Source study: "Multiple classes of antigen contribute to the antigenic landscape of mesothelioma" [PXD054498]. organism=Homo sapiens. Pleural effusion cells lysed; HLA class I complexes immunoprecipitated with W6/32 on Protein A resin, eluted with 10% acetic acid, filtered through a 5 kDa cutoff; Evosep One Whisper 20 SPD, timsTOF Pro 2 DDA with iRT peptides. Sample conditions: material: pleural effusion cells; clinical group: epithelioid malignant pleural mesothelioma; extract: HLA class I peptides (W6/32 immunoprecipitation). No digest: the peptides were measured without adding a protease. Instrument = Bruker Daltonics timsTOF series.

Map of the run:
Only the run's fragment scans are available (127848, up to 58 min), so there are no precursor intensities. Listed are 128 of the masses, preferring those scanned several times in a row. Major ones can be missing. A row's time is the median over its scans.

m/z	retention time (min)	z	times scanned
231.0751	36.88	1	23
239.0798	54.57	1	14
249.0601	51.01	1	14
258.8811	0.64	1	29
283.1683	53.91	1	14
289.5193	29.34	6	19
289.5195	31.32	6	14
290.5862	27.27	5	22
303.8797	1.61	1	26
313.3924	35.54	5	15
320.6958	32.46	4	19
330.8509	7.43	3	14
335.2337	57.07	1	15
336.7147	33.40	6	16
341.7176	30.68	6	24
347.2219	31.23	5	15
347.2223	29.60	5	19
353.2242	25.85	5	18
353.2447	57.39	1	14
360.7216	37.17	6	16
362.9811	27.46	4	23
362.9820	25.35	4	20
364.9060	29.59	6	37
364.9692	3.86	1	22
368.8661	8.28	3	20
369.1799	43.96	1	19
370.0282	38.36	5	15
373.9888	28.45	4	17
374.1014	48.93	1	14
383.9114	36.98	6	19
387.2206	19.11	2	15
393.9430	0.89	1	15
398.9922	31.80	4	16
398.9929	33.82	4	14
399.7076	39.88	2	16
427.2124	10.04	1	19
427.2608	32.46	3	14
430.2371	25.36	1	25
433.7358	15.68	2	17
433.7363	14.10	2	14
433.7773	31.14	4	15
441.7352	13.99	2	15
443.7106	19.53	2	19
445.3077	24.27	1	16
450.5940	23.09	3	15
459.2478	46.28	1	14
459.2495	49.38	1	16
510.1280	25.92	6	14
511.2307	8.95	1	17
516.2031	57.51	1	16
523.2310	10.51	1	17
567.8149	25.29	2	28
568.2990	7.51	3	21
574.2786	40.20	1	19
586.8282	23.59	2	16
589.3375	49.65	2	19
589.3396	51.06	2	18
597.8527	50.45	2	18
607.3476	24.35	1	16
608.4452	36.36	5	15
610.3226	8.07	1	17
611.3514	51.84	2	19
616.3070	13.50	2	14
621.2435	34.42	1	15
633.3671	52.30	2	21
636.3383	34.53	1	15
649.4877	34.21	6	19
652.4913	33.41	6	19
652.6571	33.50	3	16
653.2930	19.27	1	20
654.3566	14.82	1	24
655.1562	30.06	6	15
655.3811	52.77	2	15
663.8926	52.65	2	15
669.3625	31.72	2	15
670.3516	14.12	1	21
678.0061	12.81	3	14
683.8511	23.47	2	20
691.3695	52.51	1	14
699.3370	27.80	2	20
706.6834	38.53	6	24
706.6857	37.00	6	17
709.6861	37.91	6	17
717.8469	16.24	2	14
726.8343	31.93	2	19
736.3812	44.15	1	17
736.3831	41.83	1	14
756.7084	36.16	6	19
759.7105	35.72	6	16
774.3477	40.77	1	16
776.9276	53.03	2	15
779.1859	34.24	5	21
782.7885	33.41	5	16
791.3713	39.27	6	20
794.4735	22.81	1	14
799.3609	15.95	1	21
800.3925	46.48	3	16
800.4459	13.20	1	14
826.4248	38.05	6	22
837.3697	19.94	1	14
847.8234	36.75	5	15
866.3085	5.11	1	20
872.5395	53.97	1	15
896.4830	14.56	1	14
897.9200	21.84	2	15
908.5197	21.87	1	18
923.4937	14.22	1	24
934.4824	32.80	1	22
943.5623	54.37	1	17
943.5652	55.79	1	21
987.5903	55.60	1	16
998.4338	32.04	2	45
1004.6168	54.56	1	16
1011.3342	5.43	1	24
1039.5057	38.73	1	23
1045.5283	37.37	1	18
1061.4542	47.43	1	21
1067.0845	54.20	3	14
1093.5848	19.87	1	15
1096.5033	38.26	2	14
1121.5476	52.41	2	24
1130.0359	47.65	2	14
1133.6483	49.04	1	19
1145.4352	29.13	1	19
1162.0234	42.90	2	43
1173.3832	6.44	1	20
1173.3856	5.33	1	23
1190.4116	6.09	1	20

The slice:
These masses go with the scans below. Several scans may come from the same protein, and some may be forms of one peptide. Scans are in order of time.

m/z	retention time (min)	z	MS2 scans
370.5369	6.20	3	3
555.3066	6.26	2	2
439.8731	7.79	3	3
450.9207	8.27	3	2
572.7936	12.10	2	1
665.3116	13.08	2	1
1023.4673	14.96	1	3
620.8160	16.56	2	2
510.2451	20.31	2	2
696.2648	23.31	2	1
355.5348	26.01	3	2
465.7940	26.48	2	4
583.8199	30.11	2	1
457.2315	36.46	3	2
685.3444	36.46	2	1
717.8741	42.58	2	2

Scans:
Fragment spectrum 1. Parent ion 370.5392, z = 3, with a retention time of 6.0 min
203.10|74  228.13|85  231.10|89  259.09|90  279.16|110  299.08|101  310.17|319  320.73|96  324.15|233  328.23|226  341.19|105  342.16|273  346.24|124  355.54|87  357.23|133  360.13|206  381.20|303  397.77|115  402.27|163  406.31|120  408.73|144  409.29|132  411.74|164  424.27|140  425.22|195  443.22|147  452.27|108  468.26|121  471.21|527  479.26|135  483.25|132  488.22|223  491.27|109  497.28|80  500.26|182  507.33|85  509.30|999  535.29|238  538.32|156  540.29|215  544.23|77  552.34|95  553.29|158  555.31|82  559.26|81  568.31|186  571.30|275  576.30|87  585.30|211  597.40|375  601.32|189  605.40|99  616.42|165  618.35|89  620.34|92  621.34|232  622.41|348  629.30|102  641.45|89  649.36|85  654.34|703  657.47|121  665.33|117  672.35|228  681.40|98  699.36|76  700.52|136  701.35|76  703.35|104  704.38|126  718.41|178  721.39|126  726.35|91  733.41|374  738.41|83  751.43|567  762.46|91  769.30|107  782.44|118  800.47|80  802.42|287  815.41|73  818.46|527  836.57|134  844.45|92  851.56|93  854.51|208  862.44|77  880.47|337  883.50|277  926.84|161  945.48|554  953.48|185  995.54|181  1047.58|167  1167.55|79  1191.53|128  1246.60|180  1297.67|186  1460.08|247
Hits:
- KTEELKAKY	very strong
Peak annotations:
310.17 y2
381.20 y3
509.30 y4
622.41 y5
751.43 y6
880.47 y7
491.27 y8^2
488.22 b4
601.32 b5
800.47 b7
733.41 y6-H2O
862.44 y7-H2O
341.19 b3-H2O
342.16 b3-NH3
471.21 b4-NH3
782.44 b7-H2O
555.31 parent^2
328.23 int. KAK
360.13 int. TEE

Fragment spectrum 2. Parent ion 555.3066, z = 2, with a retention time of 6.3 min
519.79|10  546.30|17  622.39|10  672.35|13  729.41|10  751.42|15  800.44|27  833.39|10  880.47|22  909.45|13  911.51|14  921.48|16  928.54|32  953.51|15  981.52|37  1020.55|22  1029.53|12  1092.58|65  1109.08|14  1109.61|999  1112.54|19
Hits:
- KTEELKAKY	strong
Peak annotations:
622.39 y5
751.42 y6
880.47 y7
981.52 y8
729.41 b6
800.44 b7
928.54 b8
911.51 b8-NH3
546.30 parent-H2O^2
1109.61 parent

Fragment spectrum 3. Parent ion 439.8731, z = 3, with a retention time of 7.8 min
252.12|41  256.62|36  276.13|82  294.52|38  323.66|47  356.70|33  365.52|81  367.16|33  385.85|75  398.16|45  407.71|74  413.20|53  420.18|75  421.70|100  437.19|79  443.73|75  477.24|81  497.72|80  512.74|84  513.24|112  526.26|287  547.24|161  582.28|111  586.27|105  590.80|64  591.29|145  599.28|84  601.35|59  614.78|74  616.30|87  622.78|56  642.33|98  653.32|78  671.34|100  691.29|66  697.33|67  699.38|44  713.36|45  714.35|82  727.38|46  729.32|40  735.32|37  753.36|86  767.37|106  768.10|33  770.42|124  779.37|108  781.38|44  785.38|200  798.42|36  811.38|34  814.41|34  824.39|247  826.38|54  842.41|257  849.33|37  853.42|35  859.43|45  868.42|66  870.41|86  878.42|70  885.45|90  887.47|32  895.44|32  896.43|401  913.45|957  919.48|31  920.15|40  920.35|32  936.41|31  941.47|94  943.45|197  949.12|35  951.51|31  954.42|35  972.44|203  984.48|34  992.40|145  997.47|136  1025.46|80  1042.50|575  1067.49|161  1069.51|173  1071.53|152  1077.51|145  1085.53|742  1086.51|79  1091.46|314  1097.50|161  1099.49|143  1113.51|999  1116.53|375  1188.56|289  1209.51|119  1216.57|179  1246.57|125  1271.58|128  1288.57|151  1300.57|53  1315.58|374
Hits:
- AEQNRKDAEAW	very strong
Peak annotations:
276.13 y2
1246.57 y10
599.28 b5
727.38 b6
842.41 b7
421.70 b7^2
913.45 b8
1042.50 b9
1113.51 b10
972.44 y8-NH3
1099.49 y9-H2O
614.78 y10-H2O^2
582.28 b5-NH3
824.39 b7-H2O
413.20 b7-NH3^2
895.44 b8-H2O
896.43 b8-NH3
1025.46 b9-NH3
512.74 b9-H2O^2
513.24 b9-NH3^2
699.38 a6
814.41 a7
885.45 a8
1085.53 a10

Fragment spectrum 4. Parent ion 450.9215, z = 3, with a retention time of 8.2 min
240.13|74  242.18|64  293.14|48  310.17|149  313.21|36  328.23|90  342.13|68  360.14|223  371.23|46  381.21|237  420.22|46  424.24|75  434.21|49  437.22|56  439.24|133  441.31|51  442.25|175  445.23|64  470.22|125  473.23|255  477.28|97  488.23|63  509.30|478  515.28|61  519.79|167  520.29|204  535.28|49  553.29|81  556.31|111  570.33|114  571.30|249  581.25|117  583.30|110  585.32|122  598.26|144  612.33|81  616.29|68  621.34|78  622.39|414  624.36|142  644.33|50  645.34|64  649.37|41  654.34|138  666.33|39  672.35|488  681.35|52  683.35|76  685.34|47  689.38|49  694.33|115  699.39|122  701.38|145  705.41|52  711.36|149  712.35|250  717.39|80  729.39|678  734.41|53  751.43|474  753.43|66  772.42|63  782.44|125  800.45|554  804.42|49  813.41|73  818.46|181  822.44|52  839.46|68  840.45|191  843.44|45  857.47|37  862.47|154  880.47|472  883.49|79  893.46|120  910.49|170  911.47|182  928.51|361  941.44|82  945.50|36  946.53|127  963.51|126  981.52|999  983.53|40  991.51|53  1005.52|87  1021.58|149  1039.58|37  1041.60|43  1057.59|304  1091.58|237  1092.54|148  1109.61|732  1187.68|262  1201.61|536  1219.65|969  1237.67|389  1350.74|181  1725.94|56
Compared with scan 2, this peptide measures about 241.14 Da heavier. Recurring here: scan 2's y5, y6, y7 and y8. Moved by the same mass: that scan's b7 to 1041.60 (b9 here).
Hits:
- IQKTEELKAKY	very strong
Peak annotations:
310.17 y2
381.21 y3
509.30 y4
622.39 y5
751.43 y6
880.47 y7
981.52 y8
1109.61 y9
1237.67 y10
729.39 b6
1041.60 b9
293.14 y2-NH3
734.41 y6-NH3
862.47 y7-H2O
963.51 y8-H2O
1091.58 y9-H2O
1219.65 y10-H2O
583.30 b5-NH3
711.36 b6-H2O
712.35 b6-NH3
701.38 a6
1350.74 parent
242.18 int. LK
328.23 int. KAK
342.13 int. TEE-H2O
360.14 int. TEE
371.23 int. ELK
441.31 int. LKAK
473.23 int. TEEL
488.23 int. KTEE

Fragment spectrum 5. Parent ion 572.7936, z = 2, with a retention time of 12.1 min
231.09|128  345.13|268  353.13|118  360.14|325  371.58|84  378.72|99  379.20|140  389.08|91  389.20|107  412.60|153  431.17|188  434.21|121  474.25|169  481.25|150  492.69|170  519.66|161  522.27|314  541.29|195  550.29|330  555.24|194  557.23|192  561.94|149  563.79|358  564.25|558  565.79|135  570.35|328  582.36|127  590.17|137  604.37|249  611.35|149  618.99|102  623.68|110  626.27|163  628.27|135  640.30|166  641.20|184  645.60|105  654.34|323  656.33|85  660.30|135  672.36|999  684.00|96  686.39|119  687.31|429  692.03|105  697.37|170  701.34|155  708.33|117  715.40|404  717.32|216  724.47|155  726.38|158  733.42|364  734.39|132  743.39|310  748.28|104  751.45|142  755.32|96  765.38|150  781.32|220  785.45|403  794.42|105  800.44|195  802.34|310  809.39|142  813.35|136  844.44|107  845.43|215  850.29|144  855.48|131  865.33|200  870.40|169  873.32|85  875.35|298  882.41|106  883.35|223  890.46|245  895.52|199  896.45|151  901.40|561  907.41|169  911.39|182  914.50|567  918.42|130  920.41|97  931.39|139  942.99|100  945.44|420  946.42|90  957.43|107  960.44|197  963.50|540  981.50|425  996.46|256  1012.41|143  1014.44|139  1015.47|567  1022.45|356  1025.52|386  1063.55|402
Hits:
- TEELKAKYY	very strong
Peak annotations:
345.13 y2
785.45 y6
914.50 y7
522.27 y8^2
231.09 b2
360.14 b3
672.36 b6
800.44 b7
963.50 b8
896.45 y7-H2O
1025.52 y8-H2O
654.34 b6-H2O
563.79 parent-H2O^2

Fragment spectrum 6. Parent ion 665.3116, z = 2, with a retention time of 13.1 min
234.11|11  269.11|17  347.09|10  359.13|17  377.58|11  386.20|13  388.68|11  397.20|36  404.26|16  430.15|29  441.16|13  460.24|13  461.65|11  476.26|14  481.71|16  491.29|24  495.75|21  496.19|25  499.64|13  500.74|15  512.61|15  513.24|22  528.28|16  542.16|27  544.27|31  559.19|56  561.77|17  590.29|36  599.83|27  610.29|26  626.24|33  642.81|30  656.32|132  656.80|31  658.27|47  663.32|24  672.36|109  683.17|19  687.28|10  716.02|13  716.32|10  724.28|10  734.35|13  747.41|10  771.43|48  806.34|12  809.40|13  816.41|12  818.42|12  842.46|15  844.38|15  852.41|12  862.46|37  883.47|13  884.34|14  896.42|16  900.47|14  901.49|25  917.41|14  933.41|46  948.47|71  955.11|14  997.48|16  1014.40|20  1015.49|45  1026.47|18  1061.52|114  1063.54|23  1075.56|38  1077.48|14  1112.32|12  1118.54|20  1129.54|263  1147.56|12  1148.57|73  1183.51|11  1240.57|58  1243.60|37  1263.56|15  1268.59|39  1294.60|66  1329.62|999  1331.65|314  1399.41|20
Hits:
- AENDEVKFKSY	very strong
Peak annotations:
269.11 y2
397.20 y3
544.27 y4
672.36 y5
771.43 y6
900.47 y7
1015.49 y8
1129.54 y9
430.15 b4
559.19 b5
658.27 b6
933.41 b8
1061.52 b9
1148.57 b10
883.47 y7-NH3
997.48 y8-H2O
1240.57 y10-H2O
542.16 b5-NH3
656.32 parent-H2O^2
656.80 parent-NH3^2
1329.62 parent
404.26 int. KFK
491.29 int. KFKS

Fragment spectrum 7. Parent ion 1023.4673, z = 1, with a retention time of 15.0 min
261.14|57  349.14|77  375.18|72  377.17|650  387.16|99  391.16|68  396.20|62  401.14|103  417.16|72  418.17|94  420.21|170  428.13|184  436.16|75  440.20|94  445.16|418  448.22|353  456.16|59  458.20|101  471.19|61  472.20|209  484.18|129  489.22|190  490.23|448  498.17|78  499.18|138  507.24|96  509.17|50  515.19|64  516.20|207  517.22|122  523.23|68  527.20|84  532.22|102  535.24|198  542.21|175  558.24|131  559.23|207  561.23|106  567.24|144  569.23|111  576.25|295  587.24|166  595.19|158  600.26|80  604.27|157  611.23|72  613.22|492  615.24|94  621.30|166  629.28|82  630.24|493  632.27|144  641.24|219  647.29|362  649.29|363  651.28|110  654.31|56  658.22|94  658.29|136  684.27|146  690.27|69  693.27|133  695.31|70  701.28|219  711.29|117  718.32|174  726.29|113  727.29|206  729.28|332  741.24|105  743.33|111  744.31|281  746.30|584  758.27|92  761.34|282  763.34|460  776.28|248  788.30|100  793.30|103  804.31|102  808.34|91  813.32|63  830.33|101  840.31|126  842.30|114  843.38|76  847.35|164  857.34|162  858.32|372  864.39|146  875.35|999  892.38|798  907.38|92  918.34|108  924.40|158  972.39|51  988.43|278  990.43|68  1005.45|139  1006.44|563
Hits:
- VYNASNNEL	very strong
Peak annotations:
261.14 y2
375.18 y3
489.22 y4
576.25 y5
647.29 y6
761.34 y7
924.40 y8
377.17 b3
448.22 b4
535.24 b5
649.29 b6
763.34 b7
892.38 b8
472.20 y4-NH3
558.24 y5-H2O
559.23 y5-NH3
629.28 y6-H2O
743.33 y7-H2O
744.31 y7-NH3
907.38 y8-NH3
517.22 b5-H2O
632.27 b6-NH3
746.30 b7-NH3
875.35 b8-NH3
621.30 a6
864.39 a8
1005.45 parent-H2O
1006.44 parent-NH3
349.14 int. YNA
387.16 int. NASN
445.16 int. SNNE

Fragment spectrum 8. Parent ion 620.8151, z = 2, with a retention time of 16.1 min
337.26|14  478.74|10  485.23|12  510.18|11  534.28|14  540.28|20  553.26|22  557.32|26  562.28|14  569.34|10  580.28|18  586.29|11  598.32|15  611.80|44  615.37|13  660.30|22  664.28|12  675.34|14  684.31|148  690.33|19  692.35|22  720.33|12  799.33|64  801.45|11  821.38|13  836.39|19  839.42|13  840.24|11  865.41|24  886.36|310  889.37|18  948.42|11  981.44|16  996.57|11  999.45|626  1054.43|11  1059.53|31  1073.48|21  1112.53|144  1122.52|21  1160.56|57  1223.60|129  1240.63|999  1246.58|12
Hits:
- KILSDMRSQY	very strong
Peak annotations:
553.26 y4
684.31 y5
799.33 y6
886.36 y7
999.45 y8
1112.53 y9
557.32 b5
1059.53 b9
981.44 y8-H2O
337.26 b3-H2O
540.28 b5-NH3
611.80 parent-H2O^2
1240.63 parent

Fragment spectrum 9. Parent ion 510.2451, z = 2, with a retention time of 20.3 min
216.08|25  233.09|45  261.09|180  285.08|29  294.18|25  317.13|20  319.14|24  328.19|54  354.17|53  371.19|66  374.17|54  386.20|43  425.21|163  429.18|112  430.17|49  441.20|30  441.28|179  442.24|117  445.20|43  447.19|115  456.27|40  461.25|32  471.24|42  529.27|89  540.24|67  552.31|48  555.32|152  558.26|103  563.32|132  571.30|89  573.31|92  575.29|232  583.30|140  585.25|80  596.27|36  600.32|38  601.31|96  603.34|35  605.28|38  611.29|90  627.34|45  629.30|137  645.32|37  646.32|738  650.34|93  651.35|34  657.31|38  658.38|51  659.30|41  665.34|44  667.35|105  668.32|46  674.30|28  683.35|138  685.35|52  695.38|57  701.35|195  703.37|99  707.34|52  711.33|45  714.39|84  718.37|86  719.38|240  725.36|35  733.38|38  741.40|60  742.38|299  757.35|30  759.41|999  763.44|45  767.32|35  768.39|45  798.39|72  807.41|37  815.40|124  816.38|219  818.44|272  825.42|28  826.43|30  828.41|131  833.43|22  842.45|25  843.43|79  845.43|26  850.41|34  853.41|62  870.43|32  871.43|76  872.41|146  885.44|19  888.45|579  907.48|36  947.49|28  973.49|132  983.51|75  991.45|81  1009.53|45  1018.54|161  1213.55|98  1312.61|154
Hits:
- MEIAKQNW	very strong
Peak annotations:
319.14 y2
447.19 y3
575.29 y4
646.32 y5
759.41 y6
888.45 y7
261.09 b2
374.17 b3
445.20 b4
573.31 b5
701.35 b6
815.40 b7
429.18 y3-H2O
430.17 y3-NH3
558.26 y4-NH3
629.30 y5-NH3
742.38 y6-NH3
870.43 y7-H2O
871.43 y7-NH3
683.35 b6-H2O
798.39 b7-NH3
233.09 a2
328.19 int. AKQ
441.28 int. IAKQ
442.24 int. AKQN

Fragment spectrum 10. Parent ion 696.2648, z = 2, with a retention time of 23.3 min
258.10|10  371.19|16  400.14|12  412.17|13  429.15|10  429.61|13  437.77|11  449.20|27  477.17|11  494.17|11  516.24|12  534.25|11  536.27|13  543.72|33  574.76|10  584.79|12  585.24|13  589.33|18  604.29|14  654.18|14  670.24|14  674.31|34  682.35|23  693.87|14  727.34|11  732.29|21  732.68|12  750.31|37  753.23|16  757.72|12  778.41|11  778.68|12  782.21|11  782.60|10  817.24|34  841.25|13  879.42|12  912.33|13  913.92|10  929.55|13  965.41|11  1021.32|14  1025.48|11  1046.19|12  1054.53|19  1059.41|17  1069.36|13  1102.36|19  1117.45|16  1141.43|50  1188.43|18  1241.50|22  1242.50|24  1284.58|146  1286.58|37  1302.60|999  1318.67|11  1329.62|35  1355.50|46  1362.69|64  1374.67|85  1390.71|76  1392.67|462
Hits: no confident match

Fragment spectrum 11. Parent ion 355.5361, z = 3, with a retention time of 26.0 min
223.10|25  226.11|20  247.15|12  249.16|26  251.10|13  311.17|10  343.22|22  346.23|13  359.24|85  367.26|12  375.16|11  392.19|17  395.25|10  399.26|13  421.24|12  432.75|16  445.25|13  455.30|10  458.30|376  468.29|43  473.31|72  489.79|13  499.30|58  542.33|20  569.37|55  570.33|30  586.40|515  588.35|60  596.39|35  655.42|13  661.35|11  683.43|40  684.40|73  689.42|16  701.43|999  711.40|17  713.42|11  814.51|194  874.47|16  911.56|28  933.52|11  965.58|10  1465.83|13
Hits:
- SYLDKVRAL	very strong
Peak annotations:
359.24 y3
458.30 y4
586.40 y5
701.43 y6
814.51 y7
251.10 b2
933.52 b8
569.37 y5-NH3
684.40 y6-NH3
223.10 a2
455.30 int. KVRA
499.30 int. DKVR

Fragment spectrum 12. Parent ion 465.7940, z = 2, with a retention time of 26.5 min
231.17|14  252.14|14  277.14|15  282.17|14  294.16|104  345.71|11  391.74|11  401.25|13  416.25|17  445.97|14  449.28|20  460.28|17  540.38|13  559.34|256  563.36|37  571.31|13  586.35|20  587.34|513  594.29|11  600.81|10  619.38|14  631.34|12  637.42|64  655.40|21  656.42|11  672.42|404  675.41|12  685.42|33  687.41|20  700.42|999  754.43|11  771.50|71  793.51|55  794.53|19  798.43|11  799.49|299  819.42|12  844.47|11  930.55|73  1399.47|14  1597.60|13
Hits:
- HRPPVIVL	very strong
Peak annotations:
231.17 y2
540.38 y5
637.42 y6
793.51 y7
294.16 b2
587.34 b5
700.42 b6
799.49 b7
277.14 b2-NH3
391.74 b7-NH3^2
559.34 a5
672.42 a6
771.50 a7

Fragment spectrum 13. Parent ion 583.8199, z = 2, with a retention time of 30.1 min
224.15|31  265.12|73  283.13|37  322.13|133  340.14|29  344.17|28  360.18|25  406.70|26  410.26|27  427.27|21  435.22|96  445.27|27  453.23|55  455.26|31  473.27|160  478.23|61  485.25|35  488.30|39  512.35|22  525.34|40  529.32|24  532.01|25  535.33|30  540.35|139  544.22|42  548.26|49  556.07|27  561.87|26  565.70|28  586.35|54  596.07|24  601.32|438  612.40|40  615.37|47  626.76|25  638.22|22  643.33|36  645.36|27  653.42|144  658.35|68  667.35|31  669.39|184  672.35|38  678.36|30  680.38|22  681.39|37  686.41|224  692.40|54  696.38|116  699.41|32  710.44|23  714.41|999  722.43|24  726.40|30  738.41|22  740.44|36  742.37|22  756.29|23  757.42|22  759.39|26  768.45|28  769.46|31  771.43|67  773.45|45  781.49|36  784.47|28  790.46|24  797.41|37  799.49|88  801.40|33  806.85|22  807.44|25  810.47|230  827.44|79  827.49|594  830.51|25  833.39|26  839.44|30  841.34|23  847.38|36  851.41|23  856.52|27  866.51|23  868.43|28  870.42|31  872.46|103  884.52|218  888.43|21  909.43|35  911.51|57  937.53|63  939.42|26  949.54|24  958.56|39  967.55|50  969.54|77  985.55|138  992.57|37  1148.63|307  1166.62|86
Hits:
- SSKGLQIIGTY	very strong
Peak annotations:
283.13 y2
340.14 y3
453.23 y4
807.44 y7
992.57 y9
360.18 b4
473.27 b5
601.32 b6
714.41 b7
827.49 b8
884.52 b9
985.55 b10
265.12 y2-H2O
322.13 y3-H2O
435.22 y4-H2O
455.26 b5-H2O
696.38 b7-H2O
810.47 b8-NH3
866.51 b9-H2O
967.55 b10-H2O
445.27 a5
686.41 a7
799.49 a8
856.52 a9
1166.62 parent
427.27 int. KGLQ

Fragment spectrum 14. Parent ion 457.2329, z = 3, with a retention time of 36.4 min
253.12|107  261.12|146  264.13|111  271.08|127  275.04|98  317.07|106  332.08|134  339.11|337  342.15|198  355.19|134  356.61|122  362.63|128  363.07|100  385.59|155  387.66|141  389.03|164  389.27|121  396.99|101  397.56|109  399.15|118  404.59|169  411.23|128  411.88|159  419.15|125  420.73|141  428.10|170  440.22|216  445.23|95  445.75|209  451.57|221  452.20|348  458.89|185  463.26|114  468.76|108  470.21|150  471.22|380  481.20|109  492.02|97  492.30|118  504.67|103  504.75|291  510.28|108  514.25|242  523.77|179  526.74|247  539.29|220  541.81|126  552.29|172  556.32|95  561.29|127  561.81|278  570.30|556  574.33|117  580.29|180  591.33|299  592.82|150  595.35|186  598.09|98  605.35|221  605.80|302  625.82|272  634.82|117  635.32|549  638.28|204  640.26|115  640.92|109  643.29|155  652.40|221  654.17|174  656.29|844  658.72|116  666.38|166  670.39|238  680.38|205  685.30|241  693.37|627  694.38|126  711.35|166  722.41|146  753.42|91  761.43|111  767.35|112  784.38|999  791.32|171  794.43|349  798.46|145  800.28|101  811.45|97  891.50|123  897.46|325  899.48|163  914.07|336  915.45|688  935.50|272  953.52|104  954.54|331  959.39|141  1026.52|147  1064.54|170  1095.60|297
Hits:
- TELELKWQHW	very strong
Peak annotations:
470.21 y3
656.29 y4
784.38 y5
897.46 y6
570.30 y8^2
634.82 y9^2
452.20 y3-H2O
638.28 y4-H2O
767.35 y5-NH3
504.75 y7-H2O^2
561.29 y8-H2O^2
625.82 y9-H2O^2
556.32 int. LKWQ
580.29 int. KWQH

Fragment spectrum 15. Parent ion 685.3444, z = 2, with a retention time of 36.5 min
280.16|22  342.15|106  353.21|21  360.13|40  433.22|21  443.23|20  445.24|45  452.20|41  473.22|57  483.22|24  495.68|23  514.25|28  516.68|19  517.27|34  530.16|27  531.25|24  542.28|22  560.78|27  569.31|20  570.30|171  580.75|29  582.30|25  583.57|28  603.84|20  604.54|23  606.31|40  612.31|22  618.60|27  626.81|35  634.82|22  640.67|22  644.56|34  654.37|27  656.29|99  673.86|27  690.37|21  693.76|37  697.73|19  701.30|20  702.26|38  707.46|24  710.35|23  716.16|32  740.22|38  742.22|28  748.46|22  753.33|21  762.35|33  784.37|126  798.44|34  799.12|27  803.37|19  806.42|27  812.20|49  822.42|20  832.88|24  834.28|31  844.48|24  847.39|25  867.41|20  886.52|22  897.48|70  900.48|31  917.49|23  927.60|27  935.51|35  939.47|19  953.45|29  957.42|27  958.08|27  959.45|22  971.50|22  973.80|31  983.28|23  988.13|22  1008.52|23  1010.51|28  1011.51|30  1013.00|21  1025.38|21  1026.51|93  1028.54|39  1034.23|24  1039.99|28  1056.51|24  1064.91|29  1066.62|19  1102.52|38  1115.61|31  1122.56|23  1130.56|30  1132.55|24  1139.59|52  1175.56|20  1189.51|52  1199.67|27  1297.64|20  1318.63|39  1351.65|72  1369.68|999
The same neutral mass as scan 14, in a different charge state and at about the same time. The peaks in common include scan 14's y4, y5, y6, y8^2 and y9^2.
Hits:
- TELELKWQHW	very strong
Peak annotations:
342.15 y2
656.29 y4
784.37 y5
897.48 y6
1026.51 y7
1139.59 y8
570.30 y8^2
634.82 y9^2
473.22 b4
900.48 b7
1028.54 b8
452.20 y3-H2O
1008.52 y7-H2O
1122.56 y8-NH3
1010.51 b8-H2O
1011.51 b8-NH3
1369.68 parent
443.23 int. KWQ

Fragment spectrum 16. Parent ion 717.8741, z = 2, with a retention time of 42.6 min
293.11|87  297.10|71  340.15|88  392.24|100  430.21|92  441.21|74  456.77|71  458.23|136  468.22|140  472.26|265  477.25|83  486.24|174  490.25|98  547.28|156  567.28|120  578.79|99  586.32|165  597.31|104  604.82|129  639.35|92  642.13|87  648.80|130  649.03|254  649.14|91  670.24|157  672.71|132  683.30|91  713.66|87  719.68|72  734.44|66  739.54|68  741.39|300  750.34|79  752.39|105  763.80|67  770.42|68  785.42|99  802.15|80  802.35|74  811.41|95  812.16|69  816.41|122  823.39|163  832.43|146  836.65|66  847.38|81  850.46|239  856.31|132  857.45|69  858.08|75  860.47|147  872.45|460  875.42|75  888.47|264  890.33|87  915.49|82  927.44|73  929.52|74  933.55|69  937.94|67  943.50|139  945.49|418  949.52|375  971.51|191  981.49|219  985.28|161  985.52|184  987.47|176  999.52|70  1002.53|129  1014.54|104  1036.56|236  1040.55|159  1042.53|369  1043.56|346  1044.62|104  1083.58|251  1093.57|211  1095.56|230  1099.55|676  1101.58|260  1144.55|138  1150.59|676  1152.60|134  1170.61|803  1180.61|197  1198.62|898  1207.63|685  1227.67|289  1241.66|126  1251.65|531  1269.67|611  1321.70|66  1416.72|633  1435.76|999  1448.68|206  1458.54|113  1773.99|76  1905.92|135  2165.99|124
Hits:
- GGLGGGSVRFGPGVAF	very strong
Peak annotations:
490.25 y5
547.28 y6
850.46 y8
949.52 y9
1036.56 y10
1093.57 y11
1150.59 y12
1207.63 y13
486.24 b7
741.39 b9
888.47 b10
945.49 b11
1042.53 b12
1099.55 b13
1198.62 b14
1269.67 b15
468.22 b7-H2O
567.28 b8-H2O
1180.61 b14-H2O
1251.65 b15-H2O
458.23 a7
860.47 a10
1014.54 a12
1241.66 a15

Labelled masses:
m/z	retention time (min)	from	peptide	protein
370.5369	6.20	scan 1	KTEELKAKY	GBP5
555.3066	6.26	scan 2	KTEELKAKY	GBP5
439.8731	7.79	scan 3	AEQNRKDAEAW	KRT19 (or a close relative)
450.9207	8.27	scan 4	IQKTEELKAKY	GBP5
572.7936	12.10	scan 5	TEELKAKYY	GBP5
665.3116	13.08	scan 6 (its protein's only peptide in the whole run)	AENDEVKFKSY	JADE1 (rests on one peptide)
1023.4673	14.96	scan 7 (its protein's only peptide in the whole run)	VYNASNNEL	RPS8 (rests on one peptide)
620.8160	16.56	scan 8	KILSDMRSQY	KRT19 (or a close relative)
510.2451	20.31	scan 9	MEIAKQNW	GBP5
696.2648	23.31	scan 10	unlabelled	-
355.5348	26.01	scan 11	SYLDKVRAL	KRT19 (or a close relative)
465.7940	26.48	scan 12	HRPPVIVL	HTRA1
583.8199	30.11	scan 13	SSKGLQIIGTY	ACOX1
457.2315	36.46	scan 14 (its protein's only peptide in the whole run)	TELELKWQHW	NUP85 (rests on one peptide)
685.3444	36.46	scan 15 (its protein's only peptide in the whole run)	TELELKWQHW	NUP85 (rests on one peptide)
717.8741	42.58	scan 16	GGLGGGSVRFGPGVAF	KRT19 (or a close relative)

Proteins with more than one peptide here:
- Scans 1, 2, 4, 5 and 9: 4 peptides of Guanylate-binding protein 5 (GBP5, Q96PP8). These scans cover residues 435-446 and 529-536 of its 586 residues.
- Scans 3, 8, 11 and 16: 4 peptides of Keratin, type I cytoskeletal 19 (KRT19, P08727). These scans cover residues 16-31, 93-101, 247-256 and 260-270 of its 400 residues. 2 of the peptides could also come from a close relative.